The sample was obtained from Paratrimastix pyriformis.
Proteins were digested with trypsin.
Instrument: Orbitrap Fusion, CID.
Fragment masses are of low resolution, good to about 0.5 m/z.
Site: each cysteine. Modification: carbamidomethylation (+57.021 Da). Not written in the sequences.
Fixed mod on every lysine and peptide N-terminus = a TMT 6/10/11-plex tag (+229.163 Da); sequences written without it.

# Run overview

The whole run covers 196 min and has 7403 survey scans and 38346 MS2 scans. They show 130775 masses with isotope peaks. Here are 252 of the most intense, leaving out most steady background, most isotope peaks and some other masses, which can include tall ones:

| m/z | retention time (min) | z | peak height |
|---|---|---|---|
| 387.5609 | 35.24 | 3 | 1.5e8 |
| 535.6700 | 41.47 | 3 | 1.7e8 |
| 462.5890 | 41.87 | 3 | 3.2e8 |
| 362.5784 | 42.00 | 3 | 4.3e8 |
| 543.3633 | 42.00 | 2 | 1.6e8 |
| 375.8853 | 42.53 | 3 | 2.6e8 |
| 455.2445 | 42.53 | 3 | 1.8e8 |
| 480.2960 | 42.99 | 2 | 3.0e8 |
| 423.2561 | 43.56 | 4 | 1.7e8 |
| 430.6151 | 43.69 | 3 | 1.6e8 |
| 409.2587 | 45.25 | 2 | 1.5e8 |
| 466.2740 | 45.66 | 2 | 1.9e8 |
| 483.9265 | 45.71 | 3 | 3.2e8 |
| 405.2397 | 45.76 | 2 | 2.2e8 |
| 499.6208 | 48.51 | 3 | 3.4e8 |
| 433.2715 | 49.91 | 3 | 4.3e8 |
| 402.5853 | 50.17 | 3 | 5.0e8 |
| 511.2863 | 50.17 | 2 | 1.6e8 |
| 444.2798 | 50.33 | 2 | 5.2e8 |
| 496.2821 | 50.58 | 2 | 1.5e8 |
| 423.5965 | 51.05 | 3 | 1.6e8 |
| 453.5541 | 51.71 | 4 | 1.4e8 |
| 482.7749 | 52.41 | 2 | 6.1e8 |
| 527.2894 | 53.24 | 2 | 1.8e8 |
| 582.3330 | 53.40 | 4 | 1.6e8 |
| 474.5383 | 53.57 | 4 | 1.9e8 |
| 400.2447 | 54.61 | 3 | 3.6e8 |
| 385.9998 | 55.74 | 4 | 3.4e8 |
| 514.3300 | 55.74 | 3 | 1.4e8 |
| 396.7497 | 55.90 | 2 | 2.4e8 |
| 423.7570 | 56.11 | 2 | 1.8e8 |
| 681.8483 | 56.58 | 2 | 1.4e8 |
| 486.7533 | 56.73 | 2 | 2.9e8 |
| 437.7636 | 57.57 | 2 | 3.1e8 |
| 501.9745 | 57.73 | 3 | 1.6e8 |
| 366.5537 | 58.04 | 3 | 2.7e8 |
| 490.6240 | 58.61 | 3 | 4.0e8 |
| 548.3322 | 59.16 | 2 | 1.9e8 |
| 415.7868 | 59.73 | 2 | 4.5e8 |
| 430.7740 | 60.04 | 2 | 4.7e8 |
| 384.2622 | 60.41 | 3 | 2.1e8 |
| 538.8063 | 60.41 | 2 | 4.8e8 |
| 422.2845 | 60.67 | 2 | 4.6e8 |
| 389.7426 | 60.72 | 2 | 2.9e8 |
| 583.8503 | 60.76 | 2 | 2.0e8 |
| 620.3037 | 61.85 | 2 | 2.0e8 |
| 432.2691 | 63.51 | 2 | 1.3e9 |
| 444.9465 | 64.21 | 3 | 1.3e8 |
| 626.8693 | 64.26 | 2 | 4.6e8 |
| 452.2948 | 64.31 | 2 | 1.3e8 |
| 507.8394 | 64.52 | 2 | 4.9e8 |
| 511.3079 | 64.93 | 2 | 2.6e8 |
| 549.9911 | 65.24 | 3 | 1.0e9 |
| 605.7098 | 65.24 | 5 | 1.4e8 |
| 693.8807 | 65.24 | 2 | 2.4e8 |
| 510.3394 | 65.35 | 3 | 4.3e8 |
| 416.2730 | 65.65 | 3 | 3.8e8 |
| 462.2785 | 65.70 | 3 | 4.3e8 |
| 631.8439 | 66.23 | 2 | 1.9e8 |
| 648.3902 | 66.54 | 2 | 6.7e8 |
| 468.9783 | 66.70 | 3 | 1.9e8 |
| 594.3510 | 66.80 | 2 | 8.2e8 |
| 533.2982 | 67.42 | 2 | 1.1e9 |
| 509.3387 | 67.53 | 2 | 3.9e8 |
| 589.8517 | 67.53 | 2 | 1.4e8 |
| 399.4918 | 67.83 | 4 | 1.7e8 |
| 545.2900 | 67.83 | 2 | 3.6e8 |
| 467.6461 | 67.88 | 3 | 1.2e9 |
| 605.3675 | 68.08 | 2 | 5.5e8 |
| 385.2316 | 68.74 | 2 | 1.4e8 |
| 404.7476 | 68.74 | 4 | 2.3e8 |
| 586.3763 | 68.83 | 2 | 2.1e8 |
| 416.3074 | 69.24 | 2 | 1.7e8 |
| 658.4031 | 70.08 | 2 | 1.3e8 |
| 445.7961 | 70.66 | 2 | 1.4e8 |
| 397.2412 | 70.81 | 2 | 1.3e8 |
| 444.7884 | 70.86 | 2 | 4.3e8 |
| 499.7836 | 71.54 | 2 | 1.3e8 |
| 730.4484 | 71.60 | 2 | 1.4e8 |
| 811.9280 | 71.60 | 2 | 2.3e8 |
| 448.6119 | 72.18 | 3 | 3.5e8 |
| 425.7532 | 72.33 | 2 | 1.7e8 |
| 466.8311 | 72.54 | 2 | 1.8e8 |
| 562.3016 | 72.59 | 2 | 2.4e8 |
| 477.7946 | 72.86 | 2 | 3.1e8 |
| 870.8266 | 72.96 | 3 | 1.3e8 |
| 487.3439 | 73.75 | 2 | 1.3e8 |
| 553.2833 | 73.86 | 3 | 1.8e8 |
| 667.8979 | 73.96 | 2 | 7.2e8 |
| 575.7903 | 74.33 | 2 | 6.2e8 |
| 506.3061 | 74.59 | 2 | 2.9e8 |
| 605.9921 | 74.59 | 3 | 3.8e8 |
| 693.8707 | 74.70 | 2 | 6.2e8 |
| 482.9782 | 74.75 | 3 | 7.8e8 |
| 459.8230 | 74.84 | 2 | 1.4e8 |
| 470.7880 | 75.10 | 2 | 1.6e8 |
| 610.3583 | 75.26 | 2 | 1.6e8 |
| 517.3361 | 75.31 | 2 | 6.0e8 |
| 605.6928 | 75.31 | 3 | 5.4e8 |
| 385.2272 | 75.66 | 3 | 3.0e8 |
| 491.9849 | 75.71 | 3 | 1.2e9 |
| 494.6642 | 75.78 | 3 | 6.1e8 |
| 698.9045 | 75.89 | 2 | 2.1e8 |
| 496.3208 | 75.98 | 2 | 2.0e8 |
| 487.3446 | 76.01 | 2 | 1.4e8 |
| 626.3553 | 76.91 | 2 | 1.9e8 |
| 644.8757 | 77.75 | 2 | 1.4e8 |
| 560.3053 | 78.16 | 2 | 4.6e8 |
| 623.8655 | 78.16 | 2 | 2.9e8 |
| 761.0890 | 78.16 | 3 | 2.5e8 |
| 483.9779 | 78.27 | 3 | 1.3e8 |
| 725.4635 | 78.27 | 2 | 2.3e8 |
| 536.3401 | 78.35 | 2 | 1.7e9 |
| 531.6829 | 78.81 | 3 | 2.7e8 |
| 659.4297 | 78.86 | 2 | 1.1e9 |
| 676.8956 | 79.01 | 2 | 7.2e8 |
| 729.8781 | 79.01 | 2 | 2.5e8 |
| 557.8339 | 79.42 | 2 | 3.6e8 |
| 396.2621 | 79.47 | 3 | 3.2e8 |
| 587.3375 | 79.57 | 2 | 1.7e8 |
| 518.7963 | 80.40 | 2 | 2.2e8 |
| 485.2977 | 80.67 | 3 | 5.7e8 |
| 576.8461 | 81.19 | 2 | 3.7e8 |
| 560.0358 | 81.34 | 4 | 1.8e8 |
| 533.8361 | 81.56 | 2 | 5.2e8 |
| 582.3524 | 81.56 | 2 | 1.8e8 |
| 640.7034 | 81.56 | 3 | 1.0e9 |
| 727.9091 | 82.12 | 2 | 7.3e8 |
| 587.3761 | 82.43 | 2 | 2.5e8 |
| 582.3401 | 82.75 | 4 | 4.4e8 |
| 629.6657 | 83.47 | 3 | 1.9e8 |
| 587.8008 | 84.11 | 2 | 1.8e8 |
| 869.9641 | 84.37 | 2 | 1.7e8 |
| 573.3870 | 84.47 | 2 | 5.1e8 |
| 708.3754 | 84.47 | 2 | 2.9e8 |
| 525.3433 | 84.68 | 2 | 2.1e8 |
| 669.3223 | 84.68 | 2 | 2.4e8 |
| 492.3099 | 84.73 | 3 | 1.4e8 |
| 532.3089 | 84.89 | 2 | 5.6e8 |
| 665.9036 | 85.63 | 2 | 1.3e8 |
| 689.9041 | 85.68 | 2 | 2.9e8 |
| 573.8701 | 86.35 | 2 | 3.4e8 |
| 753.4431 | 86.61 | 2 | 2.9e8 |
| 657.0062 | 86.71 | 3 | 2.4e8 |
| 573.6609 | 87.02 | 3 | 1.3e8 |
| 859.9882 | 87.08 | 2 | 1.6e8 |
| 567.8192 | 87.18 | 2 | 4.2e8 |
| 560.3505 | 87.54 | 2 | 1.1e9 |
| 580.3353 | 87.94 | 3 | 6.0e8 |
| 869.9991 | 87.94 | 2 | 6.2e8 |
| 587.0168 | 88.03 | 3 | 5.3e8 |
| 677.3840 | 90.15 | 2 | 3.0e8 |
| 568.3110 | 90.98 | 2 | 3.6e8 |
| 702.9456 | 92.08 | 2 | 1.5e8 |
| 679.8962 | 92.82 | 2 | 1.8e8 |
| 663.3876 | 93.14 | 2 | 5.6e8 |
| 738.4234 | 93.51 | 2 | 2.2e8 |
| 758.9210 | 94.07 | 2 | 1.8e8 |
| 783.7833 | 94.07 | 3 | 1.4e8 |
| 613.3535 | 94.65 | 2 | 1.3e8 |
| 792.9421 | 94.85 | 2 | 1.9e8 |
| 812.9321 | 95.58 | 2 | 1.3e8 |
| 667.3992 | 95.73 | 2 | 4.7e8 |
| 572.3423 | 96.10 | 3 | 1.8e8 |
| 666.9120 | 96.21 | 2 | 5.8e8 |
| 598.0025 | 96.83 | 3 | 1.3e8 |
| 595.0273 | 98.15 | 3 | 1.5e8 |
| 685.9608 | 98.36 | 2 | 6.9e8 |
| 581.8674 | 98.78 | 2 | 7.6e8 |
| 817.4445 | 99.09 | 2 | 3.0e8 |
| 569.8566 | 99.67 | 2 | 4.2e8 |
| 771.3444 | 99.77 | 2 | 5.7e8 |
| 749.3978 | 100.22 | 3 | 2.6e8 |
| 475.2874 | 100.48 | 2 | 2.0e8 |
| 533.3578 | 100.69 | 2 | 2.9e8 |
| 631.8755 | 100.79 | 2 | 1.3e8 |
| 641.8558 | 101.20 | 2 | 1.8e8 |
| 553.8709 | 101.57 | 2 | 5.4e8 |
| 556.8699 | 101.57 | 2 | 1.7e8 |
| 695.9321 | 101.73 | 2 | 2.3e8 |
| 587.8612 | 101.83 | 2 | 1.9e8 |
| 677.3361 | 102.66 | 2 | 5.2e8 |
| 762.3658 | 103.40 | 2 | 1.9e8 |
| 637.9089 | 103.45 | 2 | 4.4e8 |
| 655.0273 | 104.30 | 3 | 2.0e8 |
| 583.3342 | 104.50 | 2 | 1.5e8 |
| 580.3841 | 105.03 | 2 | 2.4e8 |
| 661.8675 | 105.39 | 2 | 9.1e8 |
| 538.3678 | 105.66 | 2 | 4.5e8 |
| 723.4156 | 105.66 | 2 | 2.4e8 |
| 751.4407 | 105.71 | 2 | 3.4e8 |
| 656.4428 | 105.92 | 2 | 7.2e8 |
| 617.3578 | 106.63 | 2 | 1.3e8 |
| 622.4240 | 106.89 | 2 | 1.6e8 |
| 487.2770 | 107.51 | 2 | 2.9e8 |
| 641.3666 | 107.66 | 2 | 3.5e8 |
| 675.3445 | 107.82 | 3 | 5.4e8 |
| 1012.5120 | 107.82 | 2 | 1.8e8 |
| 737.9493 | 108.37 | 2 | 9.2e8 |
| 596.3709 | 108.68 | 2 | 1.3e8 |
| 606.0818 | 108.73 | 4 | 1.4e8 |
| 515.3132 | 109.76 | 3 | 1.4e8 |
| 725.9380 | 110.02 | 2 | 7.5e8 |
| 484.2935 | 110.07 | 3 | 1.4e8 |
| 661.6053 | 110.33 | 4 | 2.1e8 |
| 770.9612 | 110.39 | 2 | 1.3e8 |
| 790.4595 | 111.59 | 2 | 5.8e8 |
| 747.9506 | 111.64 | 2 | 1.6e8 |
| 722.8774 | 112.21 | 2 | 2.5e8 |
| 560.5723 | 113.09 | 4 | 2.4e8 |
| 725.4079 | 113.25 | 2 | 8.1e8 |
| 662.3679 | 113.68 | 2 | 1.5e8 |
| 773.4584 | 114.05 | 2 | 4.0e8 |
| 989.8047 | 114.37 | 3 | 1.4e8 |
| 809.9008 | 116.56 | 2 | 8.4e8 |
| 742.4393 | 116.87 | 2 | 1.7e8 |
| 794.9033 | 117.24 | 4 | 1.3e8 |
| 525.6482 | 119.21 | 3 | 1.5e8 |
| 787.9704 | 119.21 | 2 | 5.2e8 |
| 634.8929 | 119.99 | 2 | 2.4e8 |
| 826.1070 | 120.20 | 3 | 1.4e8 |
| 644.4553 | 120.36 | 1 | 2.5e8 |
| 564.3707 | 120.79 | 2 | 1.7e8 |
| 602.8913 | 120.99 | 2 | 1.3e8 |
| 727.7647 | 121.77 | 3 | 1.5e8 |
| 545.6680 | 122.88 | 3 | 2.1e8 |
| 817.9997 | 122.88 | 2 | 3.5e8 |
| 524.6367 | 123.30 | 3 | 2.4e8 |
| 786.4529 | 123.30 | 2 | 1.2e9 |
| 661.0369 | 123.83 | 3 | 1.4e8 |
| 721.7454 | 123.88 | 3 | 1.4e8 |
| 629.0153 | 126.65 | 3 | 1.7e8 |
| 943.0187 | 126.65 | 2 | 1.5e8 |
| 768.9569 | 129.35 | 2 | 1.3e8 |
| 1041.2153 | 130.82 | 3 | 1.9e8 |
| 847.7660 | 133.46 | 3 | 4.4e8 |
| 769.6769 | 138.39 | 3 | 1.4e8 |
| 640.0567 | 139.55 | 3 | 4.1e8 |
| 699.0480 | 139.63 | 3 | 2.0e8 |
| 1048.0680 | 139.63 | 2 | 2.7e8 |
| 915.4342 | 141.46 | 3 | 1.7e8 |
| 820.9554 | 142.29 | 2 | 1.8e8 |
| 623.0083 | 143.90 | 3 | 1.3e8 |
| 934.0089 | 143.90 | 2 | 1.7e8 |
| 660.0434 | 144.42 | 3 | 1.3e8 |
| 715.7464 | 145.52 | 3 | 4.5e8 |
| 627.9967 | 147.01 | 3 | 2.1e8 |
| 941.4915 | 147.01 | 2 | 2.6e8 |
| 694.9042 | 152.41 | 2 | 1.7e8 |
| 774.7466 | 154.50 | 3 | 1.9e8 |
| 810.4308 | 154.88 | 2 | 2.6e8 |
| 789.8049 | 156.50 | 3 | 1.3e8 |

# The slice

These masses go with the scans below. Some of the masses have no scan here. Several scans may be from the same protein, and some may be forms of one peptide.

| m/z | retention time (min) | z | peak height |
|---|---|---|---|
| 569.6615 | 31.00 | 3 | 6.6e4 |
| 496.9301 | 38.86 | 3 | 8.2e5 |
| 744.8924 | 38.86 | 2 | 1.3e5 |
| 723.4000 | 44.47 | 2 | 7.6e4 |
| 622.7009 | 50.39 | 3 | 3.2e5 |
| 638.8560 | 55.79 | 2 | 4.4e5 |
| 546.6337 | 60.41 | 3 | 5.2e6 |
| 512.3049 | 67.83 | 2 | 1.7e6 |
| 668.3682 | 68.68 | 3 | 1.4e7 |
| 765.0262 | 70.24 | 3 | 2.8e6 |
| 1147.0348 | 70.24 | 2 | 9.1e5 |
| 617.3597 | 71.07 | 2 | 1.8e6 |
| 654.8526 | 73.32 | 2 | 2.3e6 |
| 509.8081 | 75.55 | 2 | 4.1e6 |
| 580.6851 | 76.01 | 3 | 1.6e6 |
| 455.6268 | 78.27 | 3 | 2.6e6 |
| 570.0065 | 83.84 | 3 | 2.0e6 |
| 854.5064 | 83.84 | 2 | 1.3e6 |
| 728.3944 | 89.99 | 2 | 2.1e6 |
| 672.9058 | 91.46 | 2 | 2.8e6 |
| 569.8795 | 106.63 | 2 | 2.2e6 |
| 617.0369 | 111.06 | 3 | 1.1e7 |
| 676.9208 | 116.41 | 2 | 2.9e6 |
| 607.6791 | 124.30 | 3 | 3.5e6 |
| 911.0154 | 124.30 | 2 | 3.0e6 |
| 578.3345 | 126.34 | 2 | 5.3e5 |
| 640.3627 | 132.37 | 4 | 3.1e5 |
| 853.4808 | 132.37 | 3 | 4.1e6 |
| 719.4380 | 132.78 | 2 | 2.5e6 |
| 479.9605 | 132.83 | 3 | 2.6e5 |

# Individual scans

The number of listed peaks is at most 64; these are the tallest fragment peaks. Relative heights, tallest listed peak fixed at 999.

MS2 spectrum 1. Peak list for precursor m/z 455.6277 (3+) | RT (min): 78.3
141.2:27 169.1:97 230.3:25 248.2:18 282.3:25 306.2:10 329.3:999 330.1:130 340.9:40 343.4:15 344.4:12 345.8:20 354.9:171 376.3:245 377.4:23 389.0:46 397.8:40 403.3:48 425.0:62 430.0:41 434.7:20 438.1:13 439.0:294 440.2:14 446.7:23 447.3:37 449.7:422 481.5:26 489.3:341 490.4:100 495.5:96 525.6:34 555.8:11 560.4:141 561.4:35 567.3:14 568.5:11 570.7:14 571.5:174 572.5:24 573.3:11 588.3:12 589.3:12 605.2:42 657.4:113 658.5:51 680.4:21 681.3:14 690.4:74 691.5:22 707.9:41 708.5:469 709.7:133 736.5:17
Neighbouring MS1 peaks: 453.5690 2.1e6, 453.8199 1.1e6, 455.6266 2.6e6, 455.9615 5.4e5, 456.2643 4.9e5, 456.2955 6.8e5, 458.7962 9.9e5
Peak labels: y1 +K at 376.3, y2 +I at 489.3, y3 +A at 560.4, y4 +P at 657.4, y4++ at 329.3, y5++ +H at 397.8, b3 +LLD at 571.5, b4 +H at 708.5, b4++ at 354.9, b5++ +P at 403.3, b6++ +A at 439.0, b7++ +I at 495.5, b4-H2O at 690.4, precursor-H2O+++ at 449.7, y1 isotope at 377.4, y2 isotope at 490.4, y3 isotope at 561.4, b3 isotope at 572.5, y4 isotope at 658.5, b4-H2O isotope at 691.5, b4 isotope at 709.7
Likeliest peptide: LLDHPAIK
Probability: 99%

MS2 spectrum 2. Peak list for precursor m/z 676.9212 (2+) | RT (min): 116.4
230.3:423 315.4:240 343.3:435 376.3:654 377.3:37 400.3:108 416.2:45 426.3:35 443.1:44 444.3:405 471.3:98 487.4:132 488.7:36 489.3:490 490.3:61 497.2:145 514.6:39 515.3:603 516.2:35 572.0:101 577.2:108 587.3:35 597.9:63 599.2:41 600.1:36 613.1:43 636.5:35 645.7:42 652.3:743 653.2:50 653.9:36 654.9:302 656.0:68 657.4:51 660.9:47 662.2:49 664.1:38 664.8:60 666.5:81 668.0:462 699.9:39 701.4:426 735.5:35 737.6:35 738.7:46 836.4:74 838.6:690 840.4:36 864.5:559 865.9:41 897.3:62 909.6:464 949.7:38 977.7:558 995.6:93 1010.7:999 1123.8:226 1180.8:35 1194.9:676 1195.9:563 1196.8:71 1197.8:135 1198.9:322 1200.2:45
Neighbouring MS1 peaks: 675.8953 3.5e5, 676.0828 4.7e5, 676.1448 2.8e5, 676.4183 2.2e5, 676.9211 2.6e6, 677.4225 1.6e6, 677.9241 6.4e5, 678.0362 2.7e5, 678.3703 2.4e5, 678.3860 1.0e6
Peak labels: y1 +K at 376.3, y2 +I at 489.3, y3 +Y at 652.3, y4 +W at 838.6, y5 +A at 909.6, y6 +T at 1010.7, b1 +L at 343.3, b2 +T at 444.3, b3 +A at 515.3, b4 +W at 701.4, b5 +Y at 864.5, b6 +I at 977.7, y2-H2O at 471.3, b2-H2O at 426.3, a1 at 315.4, a3 at 487.4, a6 at 949.7, b3-H2O or y6-H2O++ at 497.2, precursor-H2O++ at 668.0, y1 isotope at 377.3, y2 isotope at 490.3, b3 isotope at 516.2, y3 isotope at 653.2
Likeliest peptide: LTAWYIK
Probability: 99%

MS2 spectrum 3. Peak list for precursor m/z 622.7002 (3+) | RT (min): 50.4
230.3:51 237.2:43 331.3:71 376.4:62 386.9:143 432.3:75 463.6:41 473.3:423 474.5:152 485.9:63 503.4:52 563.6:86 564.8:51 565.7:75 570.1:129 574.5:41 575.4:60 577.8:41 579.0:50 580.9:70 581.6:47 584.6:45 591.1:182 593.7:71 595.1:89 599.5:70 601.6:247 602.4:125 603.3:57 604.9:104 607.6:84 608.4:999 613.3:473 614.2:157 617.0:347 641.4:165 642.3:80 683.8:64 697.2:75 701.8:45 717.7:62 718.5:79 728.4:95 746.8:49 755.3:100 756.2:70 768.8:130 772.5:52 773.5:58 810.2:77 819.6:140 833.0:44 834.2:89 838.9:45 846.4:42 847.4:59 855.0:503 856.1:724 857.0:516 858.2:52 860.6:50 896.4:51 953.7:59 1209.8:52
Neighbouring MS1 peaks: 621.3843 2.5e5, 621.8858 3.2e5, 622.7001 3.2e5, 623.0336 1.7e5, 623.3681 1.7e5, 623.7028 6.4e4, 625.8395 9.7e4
Peak labels: y1 +K at 376.4, y2 +P at 473.3, y2++ at 237.2, y4 +PA at 641.4, y5 +S at 728.4, y7 +PA at 896.4, y13++ at 768.8, b1 +T at 331.3, b2 +T at 432.3, b5 +PSR at 772.5, b5++ at 386.9, b7++ +PT at 485.9, b9++ +PA at 570.1, b10++ +S at 613.3, b5-NH3 at 755.3, precursor-H2O+++ at 617.0, y2 isotope at 474.5, y4 isotope at 642.3
Likeliest peptide: TTPSRPTPASPAPK
Probability: 99%

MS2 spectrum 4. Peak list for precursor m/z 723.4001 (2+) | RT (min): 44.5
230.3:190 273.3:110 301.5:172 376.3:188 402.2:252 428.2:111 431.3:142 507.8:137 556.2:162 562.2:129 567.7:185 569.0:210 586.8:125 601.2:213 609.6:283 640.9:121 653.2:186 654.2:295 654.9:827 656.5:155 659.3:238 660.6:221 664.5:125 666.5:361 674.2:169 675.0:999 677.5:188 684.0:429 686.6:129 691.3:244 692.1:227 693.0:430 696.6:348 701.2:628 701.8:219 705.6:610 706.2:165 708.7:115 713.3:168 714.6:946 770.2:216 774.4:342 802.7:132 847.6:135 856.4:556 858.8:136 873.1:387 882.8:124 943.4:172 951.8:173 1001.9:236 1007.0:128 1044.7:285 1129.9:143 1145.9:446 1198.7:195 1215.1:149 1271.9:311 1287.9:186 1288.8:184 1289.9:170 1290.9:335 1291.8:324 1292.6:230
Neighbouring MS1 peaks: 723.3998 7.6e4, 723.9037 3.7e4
Peak labels: y8 at 856.4, y9 +S at 943.4, y10 +T at 1044.7, y11 +T at 1145.9, b1 +A at 301.5, b2 +T at 402.2, b6 at 774.4, b9 +VQQ at 1129.9, b11 +AA at 1271.9, y4-NH3 at 428.2, a1 at 273.3, precursor-H2O++ at 714.6
Likeliest peptide: ATTSPSVQQAAR
Probability: 99%

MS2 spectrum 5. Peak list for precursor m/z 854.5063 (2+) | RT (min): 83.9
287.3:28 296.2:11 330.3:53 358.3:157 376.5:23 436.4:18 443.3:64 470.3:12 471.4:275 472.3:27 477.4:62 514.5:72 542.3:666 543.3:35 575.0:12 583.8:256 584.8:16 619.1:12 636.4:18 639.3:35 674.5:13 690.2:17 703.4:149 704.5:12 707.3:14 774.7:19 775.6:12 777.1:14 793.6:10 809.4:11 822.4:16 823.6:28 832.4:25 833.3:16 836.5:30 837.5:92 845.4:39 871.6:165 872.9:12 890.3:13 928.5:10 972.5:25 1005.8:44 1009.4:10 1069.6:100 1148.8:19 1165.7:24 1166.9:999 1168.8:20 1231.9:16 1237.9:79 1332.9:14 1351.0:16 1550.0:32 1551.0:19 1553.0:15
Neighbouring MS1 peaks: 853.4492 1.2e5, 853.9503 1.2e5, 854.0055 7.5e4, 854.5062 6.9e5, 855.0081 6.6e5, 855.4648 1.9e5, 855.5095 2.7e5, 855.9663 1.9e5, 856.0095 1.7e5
Peak labels: y1 +K at 376.5, y2 +T at 477.4, y4 +PE at 703.4, y6 +PA at 871.6, y7 +T at 972.5, y8 +P at 1069.6, y9 +P at 1166.9, y9++ at 583.8, y10 +A at 1237.9, b1 +G at 287.3, b2 +A at 358.3, b3 +L at 471.4, b4 +A at 542.3, b5 +P at 639.3, b7 +PT at 837.5, b9 +PA at 1005.8, a2 at 330.3, a3 at 443.3, a4 at 514.5, precursor-H2O++ at 845.4, b3 isotope at 472.3, b4 isotope at 543.3, y4 isotope at 704.5
Likeliest peptide: GALAPPTPAPETK
Probability: 99%

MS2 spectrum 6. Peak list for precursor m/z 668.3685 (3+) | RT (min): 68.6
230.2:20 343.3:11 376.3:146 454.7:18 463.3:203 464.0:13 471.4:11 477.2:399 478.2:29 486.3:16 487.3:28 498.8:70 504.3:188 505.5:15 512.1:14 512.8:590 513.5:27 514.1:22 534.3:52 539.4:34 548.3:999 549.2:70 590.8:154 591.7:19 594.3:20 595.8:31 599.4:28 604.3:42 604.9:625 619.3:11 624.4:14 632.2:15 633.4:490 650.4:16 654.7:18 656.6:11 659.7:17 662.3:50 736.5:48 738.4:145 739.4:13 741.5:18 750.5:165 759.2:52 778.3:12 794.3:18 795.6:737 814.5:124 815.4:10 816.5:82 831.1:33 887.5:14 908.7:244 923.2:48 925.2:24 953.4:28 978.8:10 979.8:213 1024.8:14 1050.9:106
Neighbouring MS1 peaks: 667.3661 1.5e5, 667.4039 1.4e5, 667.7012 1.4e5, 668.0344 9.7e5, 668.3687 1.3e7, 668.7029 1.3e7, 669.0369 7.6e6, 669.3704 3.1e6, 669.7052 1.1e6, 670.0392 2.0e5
Peak labels: y1 +K at 376.3, y2 +Q at 504.3, y4 +AY at 738.4, y5 +G at 795.6, y6 +I at 908.7, y7 +A at 979.8, y8 +A at 1050.9, y14++ at 831.1, b4 at 599.4, b5 +C at 759.2, b6 +G at 816.5, b7 +H at 953.4, b7++ at 477.2, b8++ +A at 512.8, b9++ +A at 548.3, b10++ +I at 604.9, b11++ +G at 633.4, b13++ +AY at 750.5, b14++ +Q at 814.5, y2-NH3 at 487.3, b9-H2O++ at 539.4, b10-H2O++ at 595.8, y2 isotope at 505.5, y4 isotope at 739.4
Likeliest peptide: IGAQCGHAAIGAYQK
Probability: 99%

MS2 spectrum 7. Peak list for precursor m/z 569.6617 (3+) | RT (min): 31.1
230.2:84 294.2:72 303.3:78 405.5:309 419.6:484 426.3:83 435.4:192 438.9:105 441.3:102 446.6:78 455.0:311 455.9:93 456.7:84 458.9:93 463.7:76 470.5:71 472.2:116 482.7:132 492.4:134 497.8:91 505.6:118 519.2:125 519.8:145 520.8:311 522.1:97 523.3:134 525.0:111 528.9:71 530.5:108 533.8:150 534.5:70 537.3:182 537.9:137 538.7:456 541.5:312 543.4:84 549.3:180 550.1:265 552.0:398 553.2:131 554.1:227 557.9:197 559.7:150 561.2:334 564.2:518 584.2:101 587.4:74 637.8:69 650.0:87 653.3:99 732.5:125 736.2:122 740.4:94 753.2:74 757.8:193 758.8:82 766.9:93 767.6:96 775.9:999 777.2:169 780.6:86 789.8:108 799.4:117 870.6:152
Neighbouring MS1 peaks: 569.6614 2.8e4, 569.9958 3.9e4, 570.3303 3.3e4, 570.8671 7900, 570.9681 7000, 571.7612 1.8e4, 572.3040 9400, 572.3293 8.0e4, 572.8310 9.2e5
Peak labels: y5 at 541.5, y7 +EE at 799.4, y10++ +IHA at 561.2, b1 +K at 587.4, b1++ at 294.2, b3++ +IH at 419.6, b4++ +A at 455.0, b6++ +EE at 584.2, b10++ at 766.9
Likeliest peptide: KIHAEEHAASR
Probability: 85%
Other candidates: anything else (15%)

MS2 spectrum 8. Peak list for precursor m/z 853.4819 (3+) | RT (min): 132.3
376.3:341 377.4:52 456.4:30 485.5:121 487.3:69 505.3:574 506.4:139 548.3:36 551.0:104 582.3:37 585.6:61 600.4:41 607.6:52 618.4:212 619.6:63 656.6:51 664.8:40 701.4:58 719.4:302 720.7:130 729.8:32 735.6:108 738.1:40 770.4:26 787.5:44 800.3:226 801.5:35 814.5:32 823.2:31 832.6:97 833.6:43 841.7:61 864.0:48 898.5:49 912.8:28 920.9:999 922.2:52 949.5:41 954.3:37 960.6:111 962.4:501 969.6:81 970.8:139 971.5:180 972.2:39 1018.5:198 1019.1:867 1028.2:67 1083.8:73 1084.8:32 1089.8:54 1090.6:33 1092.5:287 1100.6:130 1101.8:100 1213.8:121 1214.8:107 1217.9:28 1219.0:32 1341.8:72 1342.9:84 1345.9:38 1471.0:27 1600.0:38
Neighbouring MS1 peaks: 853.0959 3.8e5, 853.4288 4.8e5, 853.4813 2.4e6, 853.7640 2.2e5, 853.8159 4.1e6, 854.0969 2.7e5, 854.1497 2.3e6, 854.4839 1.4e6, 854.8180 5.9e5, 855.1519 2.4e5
Peak labels: y1 +K at 376.3, y2 +E at 505.3, y3 +L at 618.4, y4 +T at 719.4, y5 +L at 832.6, y6 +Q at 960.6, y7 +E at 1089.8, y8 +Q at 1217.9, y9 +Q at 1345.9, b2 +LL at 456.4, b4 +EA at 656.6, b5 +N at 770.4, b6 +Q at 898.5, b7 +A at 969.6, b7++ at 485.5, b8 +M at 1100.6, b8++ at 551.0, b9 +L at 1213.8, b10 +Q at 1341.8, b11++ +Q at 735.6, b12++ +E at 800.3, b13++ +Q at 864.0, b14++ +L at 920.9, b15++ +T at 970.8, b17++ +LE at 1092.5, y2-H2O at 487.3, y3-H2O at 600.4, y4-H2O at 701.4, y5-H2O at 814.5, b15-H2O++ at 962.4, b16-H2O++ at 1018.5, y1 isotope at 377.4, y2 isotope at 506.4, y3 isotope at 619.6, y5 isotope at 833.6, y7 isotope at 1090.6, b9 isotope at 1214.8
Likeliest peptide: LLEANQAMLQQEQLTLEK
Probability: 99%

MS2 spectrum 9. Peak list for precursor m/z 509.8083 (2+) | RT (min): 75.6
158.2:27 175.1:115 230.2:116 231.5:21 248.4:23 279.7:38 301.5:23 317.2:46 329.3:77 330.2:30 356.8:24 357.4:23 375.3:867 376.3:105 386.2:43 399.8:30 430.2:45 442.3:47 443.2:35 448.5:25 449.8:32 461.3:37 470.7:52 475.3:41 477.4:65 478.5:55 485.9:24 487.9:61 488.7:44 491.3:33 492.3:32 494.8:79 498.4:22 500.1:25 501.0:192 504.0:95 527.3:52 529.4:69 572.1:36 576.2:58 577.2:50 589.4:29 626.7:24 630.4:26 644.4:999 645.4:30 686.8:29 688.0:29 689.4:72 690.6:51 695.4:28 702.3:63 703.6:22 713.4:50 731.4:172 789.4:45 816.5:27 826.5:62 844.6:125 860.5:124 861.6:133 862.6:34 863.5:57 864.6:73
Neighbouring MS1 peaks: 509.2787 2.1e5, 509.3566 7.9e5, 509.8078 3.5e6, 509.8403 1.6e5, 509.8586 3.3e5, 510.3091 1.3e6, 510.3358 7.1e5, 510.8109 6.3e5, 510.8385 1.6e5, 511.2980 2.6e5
Peak labels: y1 +R at 175.1, y3 +SI at 375.3, y5 +VD at 589.4, b1 +S at 317.2, b3 +LV at 529.4, b4 +D at 644.4, b5 +S at 731.4, b6 +I at 844.6, y1-NH3 at 158.2, b5-H2O at 713.4, b6-H2O at 826.5, a6 at 816.5, precursor-H2O++ at 501.0, y3 isotope at 376.3, b4 isotope at 645.4
Likeliest peptide: SLVDSIR
Probability: 98%

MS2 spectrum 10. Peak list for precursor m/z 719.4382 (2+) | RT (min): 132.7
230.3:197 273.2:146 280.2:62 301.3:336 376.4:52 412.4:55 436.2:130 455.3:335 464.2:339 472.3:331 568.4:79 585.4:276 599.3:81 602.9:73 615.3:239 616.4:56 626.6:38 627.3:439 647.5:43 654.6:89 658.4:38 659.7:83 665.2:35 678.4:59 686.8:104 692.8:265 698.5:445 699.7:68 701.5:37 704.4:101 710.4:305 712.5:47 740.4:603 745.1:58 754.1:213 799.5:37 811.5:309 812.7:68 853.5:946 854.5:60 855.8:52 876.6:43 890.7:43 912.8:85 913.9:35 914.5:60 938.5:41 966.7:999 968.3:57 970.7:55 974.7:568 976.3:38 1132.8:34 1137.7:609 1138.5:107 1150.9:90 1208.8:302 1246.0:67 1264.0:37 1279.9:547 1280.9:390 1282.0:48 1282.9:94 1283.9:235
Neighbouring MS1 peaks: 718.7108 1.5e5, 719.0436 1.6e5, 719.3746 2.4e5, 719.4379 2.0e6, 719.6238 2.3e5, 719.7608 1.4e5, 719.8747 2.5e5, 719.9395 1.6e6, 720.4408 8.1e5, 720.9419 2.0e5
Peak labels: y4 at 472.3, y5 +L at 585.4, y6 +I at 698.5, y7 +L at 811.5, y8 +Y at 974.7, y9 +Y at 1137.7, b1 +A at 301.3, b2 +Y at 464.2, b3 +Y at 627.3, b4 +L at 740.4, b5 +I at 853.5, b6 +L at 966.7, y4-NH3 at 455.3, y5-NH3 at 568.4, b8-H2O at 1132.8, a1 at 273.2, a2 at 436.2, a3 at 599.3, a4 at 712.5, a6 at 938.5, precursor-H2O++ at 710.4, y6 isotope at 699.7, b5 isotope at 854.5
Likeliest peptide: AYYLILPSIR
Probability: 99%

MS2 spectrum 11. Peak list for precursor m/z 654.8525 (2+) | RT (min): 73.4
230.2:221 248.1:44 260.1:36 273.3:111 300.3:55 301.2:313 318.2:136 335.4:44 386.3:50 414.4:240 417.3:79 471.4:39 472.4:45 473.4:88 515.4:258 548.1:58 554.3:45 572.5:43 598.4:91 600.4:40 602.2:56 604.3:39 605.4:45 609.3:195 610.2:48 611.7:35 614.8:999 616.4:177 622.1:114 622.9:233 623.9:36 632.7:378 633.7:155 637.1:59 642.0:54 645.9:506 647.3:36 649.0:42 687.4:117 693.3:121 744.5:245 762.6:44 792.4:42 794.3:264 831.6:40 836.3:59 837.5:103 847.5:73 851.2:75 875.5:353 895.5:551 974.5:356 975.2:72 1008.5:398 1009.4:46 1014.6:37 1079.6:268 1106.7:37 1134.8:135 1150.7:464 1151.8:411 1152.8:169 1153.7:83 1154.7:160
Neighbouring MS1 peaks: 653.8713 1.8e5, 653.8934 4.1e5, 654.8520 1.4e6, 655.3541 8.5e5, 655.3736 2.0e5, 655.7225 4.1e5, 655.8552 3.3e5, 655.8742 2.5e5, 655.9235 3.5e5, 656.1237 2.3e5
Peak labels: y6 at 693.3, y7 +T at 794.3, y8 +T at 895.5, y9 +L at 1008.5, b1 +A at 301.2, b2 +L at 414.4, b3 +T at 515.4, b4 +T at 616.4, b5 +A at 687.4, b6 +G at 744.5, b7 +M at 875.5, b8 +V at 974.5, b9 +C at 1134.8, y2-NH3 at 318.2, y3-NH3 at 417.3, y5-H2O at 604.3, b4-H2O at 598.4, a1 at 273.3, a2 at 386.3, a7 at 847.5, a9 at 1106.7, precursor-H2O++ at 645.9, y9 isotope at 1009.4
Likeliest peptide: ALTTAGMVCR
Probability: 99%

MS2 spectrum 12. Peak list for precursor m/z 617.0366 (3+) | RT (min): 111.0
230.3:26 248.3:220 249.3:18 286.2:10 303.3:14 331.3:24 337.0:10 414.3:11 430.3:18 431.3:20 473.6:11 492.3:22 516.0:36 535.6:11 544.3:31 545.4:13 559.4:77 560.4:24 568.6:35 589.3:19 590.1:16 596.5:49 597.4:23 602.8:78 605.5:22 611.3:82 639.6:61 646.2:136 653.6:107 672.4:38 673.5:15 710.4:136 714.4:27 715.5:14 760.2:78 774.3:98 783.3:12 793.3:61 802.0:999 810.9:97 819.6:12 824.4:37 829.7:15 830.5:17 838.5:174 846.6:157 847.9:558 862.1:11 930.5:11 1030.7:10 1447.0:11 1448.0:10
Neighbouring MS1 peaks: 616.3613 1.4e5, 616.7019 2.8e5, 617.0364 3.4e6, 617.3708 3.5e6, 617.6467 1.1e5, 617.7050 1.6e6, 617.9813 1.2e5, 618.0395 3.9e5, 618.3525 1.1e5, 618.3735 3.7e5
Peak labels: y11++ at 760.2, b1 +T at 331.3, b2++ +Q at 230.3, a2 at 431.3, precursor-H2O+++ at 611.3
Likeliest peptide: TQFIALRDEVAK
Probability: 50%
Other candidates: anything else (50%)

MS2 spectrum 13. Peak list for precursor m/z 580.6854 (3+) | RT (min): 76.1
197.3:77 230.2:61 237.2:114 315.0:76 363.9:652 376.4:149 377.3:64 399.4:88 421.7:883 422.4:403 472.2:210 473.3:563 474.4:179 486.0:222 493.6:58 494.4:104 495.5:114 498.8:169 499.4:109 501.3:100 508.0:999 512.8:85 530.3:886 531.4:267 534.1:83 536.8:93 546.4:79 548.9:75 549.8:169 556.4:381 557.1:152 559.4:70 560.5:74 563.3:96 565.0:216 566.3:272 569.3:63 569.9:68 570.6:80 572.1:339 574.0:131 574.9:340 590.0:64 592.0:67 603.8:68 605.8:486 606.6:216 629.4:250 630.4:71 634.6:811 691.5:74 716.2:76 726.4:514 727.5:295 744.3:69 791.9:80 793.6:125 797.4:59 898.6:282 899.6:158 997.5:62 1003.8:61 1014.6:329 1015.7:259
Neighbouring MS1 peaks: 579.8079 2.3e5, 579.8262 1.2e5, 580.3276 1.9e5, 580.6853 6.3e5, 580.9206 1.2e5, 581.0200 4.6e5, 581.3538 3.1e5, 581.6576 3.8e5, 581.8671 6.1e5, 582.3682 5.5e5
Peak labels: y1 +K at 376.4, y2 +P at 473.3, y2++ at 237.2, y3 +G at 530.3, y4 +V at 629.4, y5 +P at 726.4, y5++ at 363.9, y6 +A at 797.4, y6++ at 399.4, y7 +T at 898.6, y9++ +VD at 557.1, b5++ at 421.7, b6++ +T at 472.2, b7 +A at 1014.6, b7++ at 508.0, b8++ +P at 556.4, b9++ +V at 605.8, b10++ +G at 634.6, b7-NH3 at 997.5, precursor-H2O+++ at 574.9, y2 isotope at 474.4, y3 isotope at 531.4, y4 isotope at 630.4, y7 isotope at 899.6, b7 isotope at 1015.7
Likeliest peptide: RLEVDTAPVGPK
Probability: 99%

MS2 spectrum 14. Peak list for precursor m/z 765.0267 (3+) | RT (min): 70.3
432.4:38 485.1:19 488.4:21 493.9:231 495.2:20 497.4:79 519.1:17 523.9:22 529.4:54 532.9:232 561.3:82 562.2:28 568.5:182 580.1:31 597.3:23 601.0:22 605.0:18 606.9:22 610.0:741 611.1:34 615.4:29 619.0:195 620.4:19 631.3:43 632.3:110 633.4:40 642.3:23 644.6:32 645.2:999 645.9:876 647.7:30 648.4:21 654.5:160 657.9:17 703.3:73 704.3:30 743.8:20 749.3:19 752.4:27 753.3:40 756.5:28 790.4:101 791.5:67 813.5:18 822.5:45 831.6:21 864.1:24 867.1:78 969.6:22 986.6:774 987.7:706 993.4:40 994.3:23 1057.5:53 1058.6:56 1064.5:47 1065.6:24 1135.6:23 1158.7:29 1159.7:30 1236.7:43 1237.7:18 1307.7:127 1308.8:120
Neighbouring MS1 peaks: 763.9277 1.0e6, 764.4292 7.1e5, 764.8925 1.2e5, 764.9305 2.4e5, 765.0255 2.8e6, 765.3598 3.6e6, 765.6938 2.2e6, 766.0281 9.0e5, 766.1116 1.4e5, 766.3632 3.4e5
Peak labels: y3 +EQR at 432.4, y4 +E at 561.3, y5 +A at 632.3, y7 +SA at 790.4, y9 +PV at 986.6, y9++ at 493.9, y10 +A at 1057.5, y10++ at 529.4, y11 +T at 1158.7, b4 at 648.4, b5 +T at 749.3, b7 +DE at 993.4, b8 +A at 1064.5, b8++ at 532.9, b9 +A at 1135.6, b9++ at 568.5, b10++ +T at 619.0, b11 +A at 1307.7, b11++ at 654.5, b13++ +PV at 752.4, b15++ +SA at 831.6, b16++ +A at 867.1, b10-H2O++ at 610.0, b11-H2O++ at 645.2, y4 isotope at 562.2, y5 isotope at 633.4, y7 isotope at 791.5, b7 isotope at 994.3, b8 isotope at 1065.6, b11 isotope at 1308.8
Likeliest peptide: SSDETDEAATAPVSAAEEQR
Probability: 99%

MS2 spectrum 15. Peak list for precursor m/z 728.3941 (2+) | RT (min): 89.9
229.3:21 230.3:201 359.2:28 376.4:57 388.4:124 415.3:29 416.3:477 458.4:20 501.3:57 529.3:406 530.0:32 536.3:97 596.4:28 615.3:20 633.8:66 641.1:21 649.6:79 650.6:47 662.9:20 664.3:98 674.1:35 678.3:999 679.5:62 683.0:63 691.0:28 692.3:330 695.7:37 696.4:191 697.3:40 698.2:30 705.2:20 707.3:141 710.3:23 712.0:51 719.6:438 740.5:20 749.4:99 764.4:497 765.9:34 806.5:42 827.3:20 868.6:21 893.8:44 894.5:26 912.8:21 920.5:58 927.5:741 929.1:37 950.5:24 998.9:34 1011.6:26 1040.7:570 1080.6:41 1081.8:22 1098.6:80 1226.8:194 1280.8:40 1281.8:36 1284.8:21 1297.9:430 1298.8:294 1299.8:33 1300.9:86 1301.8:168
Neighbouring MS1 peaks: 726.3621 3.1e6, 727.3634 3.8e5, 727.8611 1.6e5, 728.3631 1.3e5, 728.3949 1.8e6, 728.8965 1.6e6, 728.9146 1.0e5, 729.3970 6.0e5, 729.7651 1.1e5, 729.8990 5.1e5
Peak labels: y1 +K at 376.4, y2 +C at 536.3, y4 +GN at 707.3, y5 +G at 764.4, y6 +Y at 927.5, y7 +L at 1040.7, b1 +W at 416.3, b2 +L at 529.3, b3 +Y at 692.3, b4 +G at 749.4, b5 +G at 806.5, b6 +N at 920.5, b7 +C at 1080.6, y1-NH3 at 359.2, a1 at 388.4, a2 at 501.3, a3 at 664.3, precursor-H2O++ at 719.6, b7 isotope at 1081.8
Likeliest peptide: WLYGGNCK
Probability: 99%

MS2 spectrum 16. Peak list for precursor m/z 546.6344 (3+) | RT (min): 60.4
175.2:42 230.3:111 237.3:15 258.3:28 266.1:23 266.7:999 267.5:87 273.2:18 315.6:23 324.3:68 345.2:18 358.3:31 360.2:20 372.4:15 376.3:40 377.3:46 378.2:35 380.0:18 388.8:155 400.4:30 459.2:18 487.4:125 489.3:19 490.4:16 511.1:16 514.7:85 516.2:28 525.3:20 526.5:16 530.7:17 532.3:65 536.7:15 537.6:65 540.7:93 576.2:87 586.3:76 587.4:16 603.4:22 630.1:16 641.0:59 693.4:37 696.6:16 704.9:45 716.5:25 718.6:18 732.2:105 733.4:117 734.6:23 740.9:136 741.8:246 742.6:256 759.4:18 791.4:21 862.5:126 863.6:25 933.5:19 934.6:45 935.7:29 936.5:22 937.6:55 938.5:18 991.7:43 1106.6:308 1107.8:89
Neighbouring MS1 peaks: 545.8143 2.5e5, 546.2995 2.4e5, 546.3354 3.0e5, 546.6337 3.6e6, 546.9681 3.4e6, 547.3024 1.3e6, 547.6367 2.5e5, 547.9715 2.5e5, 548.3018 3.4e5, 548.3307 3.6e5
Peak labels: y1 +R at 175.2, y2 +K at 532.3, y2++ at 266.7, y3++ +D at 324.3, y4++ +E at 388.8, y7++ +VFE at 576.2, y8++ +E at 641.0, b1 +Q at 358.3, b3 +EV at 586.3, b4 +F at 733.4, b5 +E at 862.5, b6 +E at 991.7, b7 +D at 1106.6, b8++ +K at 732.2, b4-NH3 at 716.5, b2 or b6-H2O++ at 487.4, precursor-H2O+++ at 540.7, b3 isotope at 587.4, b5 isotope at 863.6, b7 isotope at 1107.8
Likeliest peptide: QEVFEEDKR
Probability: 99%

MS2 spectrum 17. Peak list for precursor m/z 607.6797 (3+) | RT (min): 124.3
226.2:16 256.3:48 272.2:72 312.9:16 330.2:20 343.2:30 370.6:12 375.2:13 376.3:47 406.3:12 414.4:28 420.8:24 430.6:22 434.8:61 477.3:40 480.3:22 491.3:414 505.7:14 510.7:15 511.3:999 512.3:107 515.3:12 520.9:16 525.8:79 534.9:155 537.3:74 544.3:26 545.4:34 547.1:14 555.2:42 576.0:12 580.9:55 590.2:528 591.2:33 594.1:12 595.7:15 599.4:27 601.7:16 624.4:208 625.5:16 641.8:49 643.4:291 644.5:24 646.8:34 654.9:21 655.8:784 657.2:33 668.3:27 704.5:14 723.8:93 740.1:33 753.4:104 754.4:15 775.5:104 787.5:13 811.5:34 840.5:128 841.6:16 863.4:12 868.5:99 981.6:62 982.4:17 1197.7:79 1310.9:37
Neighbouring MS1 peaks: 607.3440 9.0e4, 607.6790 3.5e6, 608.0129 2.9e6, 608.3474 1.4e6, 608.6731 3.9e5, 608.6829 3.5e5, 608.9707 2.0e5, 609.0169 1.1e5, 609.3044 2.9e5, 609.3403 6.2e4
Peak labels: y2 +PR at 272.2, y3 +A at 343.2, y4 +A at 414.4, y5 +P at 511.3, y5++ at 256.3, y6 +I at 624.4, y7 +E at 753.4, y8 +S at 840.5, y8++ at 420.8, y9++ +L at 477.3, y12++ +PAG at 590.2, b3 +AGW at 544.3, b4 +V at 643.4, b6 +PA at 811.5, b7 +G at 868.5, b8 +L at 981.6, b8++ at 491.3, b9++ +S at 534.9, b10 +E at 1197.7, b10++ at 599.4, b11++ +I at 655.8, b13++ +PA at 740.1, b14++ +A at 775.5, y12-H2O++ at 580.9, a2 at 330.2, y14-H2O++ or y14-NH3++ at 723.8, y5 isotope at 512.3, y6 isotope at 625.5, b4 isotope at 644.5, y7 isotope at 754.4, y8 isotope at 841.6
Likeliest peptide: AGWVPAGLSEIPAAPR
Probability: 99%

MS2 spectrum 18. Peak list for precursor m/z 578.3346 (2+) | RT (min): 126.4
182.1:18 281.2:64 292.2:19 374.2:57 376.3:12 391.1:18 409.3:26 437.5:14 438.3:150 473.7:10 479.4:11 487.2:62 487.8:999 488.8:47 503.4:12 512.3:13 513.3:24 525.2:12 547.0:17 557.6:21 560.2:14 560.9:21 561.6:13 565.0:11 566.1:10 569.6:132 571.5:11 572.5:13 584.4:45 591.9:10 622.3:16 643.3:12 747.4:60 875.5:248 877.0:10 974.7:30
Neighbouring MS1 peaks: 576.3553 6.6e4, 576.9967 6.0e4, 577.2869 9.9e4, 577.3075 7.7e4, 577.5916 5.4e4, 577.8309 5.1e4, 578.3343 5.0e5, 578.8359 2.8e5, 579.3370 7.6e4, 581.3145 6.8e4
Peak labels: y1 +Y at 182.1, y2 +V at 281.2, y3 +Q at 409.3, b3 +GLI at 513.3, b4 +A at 584.4, b5 +Y at 747.4, b6 +Q at 875.5, b7 +V at 974.7, precursor-H2O++ at 569.6
Likeliest peptide: GLIAYQVY
Probability: 99%

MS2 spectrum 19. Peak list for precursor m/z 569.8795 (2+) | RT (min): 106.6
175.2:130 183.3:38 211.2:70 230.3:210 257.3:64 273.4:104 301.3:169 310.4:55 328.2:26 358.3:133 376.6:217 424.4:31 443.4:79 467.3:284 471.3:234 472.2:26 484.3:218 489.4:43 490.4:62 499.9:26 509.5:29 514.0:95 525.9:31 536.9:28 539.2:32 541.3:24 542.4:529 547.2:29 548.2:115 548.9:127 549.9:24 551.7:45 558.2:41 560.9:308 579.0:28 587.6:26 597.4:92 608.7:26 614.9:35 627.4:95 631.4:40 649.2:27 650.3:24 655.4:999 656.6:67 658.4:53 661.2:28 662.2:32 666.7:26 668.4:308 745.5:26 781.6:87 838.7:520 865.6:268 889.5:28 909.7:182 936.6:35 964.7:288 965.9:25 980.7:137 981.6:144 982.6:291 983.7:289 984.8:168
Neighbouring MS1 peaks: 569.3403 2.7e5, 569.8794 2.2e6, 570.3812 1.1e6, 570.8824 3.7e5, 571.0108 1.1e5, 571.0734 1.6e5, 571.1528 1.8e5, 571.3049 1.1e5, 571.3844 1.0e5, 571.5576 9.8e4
Peak labels: y1 +R at 175.2, y4 +PLV at 484.3, y5 +I at 597.4, y6 +A at 668.4, y7 +I at 781.6, y8 +G at 838.7, b1 +A at 301.3, b2 +G at 358.3, b3 +I at 471.3, b4 +A at 542.4, b5 +I at 655.4, b7 +PL at 865.6, b8 +V at 964.7, y4-NH3 at 467.3, a1 at 273.4, a3 at 443.4, precursor-H2O++ at 560.9, b3 isotope at 472.2, b5 isotope at 656.6, b8 isotope at 965.9
Likeliest peptide: AGIAIPLVR
Probability: 99%

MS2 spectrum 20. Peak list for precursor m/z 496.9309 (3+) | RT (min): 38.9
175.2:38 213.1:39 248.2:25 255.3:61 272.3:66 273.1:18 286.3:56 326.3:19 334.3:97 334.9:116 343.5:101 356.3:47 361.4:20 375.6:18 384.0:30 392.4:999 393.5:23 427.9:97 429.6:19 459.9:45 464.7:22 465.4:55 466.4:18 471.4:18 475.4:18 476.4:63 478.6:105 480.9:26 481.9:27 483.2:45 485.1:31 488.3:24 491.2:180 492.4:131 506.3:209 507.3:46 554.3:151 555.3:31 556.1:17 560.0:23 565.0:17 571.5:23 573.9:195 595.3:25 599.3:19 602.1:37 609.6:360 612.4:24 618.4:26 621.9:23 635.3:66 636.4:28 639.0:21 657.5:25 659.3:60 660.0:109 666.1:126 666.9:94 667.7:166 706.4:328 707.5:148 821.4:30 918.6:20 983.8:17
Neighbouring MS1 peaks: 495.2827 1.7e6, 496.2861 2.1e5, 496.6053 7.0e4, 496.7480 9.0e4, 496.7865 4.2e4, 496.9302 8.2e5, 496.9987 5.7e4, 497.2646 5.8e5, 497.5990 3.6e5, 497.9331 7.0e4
Peak labels: y1 +R at 175.2, y2 +P at 272.3, y4 +YA at 506.3, y5 +E at 635.3, y6 +A at 706.4, y7 +D at 821.4, y8 +P at 918.6, y8++ at 459.9, b3 +RAN at 571.5, b3++ at 286.3, b4++ +P at 334.9, b5++ +D at 392.4, b6++ +A at 427.9, b8++ +EY at 573.9, b9++ +A at 609.6, y2-NH3 at 255.3, y4-H2O at 488.3, b3-NH3 at 554.3, precursor-H2O+++ at 491.2, y4 isotope at 507.3, b3-NH3 isotope at 555.3, y5 isotope at 636.4, y6 isotope at 707.5
Likeliest peptide: RANPDAEYAPR
Probability: 99%

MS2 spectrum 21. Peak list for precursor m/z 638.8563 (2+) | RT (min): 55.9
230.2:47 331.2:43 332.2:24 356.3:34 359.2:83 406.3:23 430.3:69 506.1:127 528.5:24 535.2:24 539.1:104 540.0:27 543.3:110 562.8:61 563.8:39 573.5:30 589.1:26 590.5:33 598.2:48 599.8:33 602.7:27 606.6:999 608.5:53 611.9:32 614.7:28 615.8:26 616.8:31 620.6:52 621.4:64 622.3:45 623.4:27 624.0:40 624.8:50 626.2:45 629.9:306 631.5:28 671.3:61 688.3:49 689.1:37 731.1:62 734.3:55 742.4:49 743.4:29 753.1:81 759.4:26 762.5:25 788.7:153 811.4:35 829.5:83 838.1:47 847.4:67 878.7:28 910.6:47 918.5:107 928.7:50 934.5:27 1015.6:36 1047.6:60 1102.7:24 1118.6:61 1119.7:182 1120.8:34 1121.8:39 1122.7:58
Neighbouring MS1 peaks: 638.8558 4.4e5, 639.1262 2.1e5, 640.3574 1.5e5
Peak labels: y5 at 535.2, y6 +A at 606.6, y7 +Q at 734.3, y8 +L at 847.4, y9 +A at 918.5, b1 +E at 359.2, b3 +AL at 543.3, b4 +Q at 671.3, b5 +A at 742.4, b6 +S at 829.5, b7 +V at 928.7, b8 +S at 1015.6, b9 +S at 1102.7, b6-H2O at 811.4, b7-H2O at 910.6, precursor-H2O++ at 629.9, b5 isotope at 743.4
Likeliest peptide: EALQASVSSR
Probability: 99%

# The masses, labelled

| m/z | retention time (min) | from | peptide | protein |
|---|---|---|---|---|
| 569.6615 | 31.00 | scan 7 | KIHAEEHAASR | F-box domain-containing protein (A0ABQ8UV29) |
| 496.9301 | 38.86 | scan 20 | RANPDAEYAPR | F-box domain-containing protein (A0ABQ8UV29) |
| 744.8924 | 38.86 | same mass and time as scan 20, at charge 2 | RANPDAEYAPR | F-box domain-containing protein (A0ABQ8UV29) |
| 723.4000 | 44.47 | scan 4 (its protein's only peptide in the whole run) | ATTSPSVQQAAR | Transcription factor (A0ABQ8UVB9) (rests on one peptide) |
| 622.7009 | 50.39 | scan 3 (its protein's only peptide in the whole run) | TTPSRPTPASPAPK | Uncharacterized protein (A0ABQ8UPT8) (rests on one peptide) |
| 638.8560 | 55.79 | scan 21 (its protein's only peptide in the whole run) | EALQASVSSR | Corepressor interacting with rbpj 1 (A0ABQ8UCQ9) (rests on one peptide) |
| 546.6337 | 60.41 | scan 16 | QEVFEEDKR | Pre-mRNA-splicing factor SYF2 (A0ABQ8UQC1) |
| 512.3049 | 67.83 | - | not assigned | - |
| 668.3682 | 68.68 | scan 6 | IGAQCGHAAIGAYQK | peptidyl-tRNA hydrolase (A0ABQ8UUW1) |
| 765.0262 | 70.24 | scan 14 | SSDETDEAATAPVSAAEEQR | Pre-mRNA-splicing factor SYF2 (A0ABQ8UQC1) |
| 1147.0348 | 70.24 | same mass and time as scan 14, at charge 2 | SSDETDEAATAPVSAAEEQR | Pre-mRNA-splicing factor SYF2 (A0ABQ8UQC1) |
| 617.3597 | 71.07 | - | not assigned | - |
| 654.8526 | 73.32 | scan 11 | ALTTAGMVCR | F-box domain-containing protein (A0ABQ8UV29) |
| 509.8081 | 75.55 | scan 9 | SLVDSIR | F-box domain-containing protein (A0ABQ8UV29) |
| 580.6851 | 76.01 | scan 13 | RLEVDTAPVGPK | Protein kinase domain-containing protein (A0ABQ8UJD5) |
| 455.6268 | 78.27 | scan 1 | LLDHPAIK | Protein kinase domain-containing protein (A0ABQ8UJD5) |
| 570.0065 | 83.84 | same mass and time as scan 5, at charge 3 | GALAPPTPAPETK | F-box domain-containing protein (A0ABQ8UV29) |
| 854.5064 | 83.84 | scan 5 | GALAPPTPAPETK | F-box domain-containing protein (A0ABQ8UV29) |
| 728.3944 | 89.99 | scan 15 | WLYGGNCK | F-box domain-containing protein (A0ABQ8UV29) |
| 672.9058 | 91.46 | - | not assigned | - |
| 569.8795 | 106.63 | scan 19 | AGIAIPLVR | Protein kinase domain-containing protein (A0ABQ8UJD5) |
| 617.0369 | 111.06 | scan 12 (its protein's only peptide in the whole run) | TQFIALRDEVAK (uncertain) | Uncharacterized protein (A0ABQ8UQS8), if the peptide is right (rests on one peptide) |
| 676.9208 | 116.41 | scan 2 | LTAWYIK | F-box domain-containing protein (A0ABQ8UV29) |
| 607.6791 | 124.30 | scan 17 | AGWVPAGLSEIPAAPR | F-box domain-containing protein (A0ABQ8UV29) |
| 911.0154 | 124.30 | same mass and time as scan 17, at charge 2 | AGWVPAGLSEIPAAPR | F-box domain-containing protein (A0ABQ8UV29) |
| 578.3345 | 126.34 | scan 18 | GLIAYQVY | peptidyl-tRNA hydrolase (A0ABQ8UUW1) |
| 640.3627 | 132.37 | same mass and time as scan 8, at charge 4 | LLEANQAMLQQEQLTLEK | F-box domain-containing protein (A0ABQ8UV29) |
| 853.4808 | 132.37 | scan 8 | LLEANQAMLQQEQLTLEK | F-box domain-containing protein (A0ABQ8UV29) |
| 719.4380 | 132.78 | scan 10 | AYYLILPSIR | F-box domain-containing protein (A0ABQ8UV29) |
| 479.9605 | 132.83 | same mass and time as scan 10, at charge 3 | AYYLILPSIR | F-box domain-containing protein (A0ABQ8UV29) |

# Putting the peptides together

- Scans 1, 13 and 19: 3 peptides of Protein kinase domain-containing protein (PAPYR_4618, A0ABQ8UJD5). These scans cover residues 3172-3183, 3682-3690 and 3826-3833 of its 3958 residues.
- Scans 2, 5, 7, 8, 9, 10, 11, 15, 17 and 20: 10 peptides of F-box domain-containing protein (PAPYR_180, A0ABQ8UV29). These scans cover residues 113-119, 624-634, 670-679, 986-1003, 1098-1108, 1178-1184, 1314-1323, 1413-1420, 1608-1620 and 1698-1713 of its 2079 residues.
- Scans 6 and 18: 2 peptides of peptidyl-tRNA hydrolase (PAPYR_108, A0ABQ8UUW1). These scans cover residues 83-97 and 138-145 of its 180 residues.
- Scans 14 and 16: 2 peptides of Pre-mRNA-splicing factor SYF2 (PAPYR_4133, A0ABQ8UQC1). These scans cover residues 86-105 and 124-132 of its 326 residues.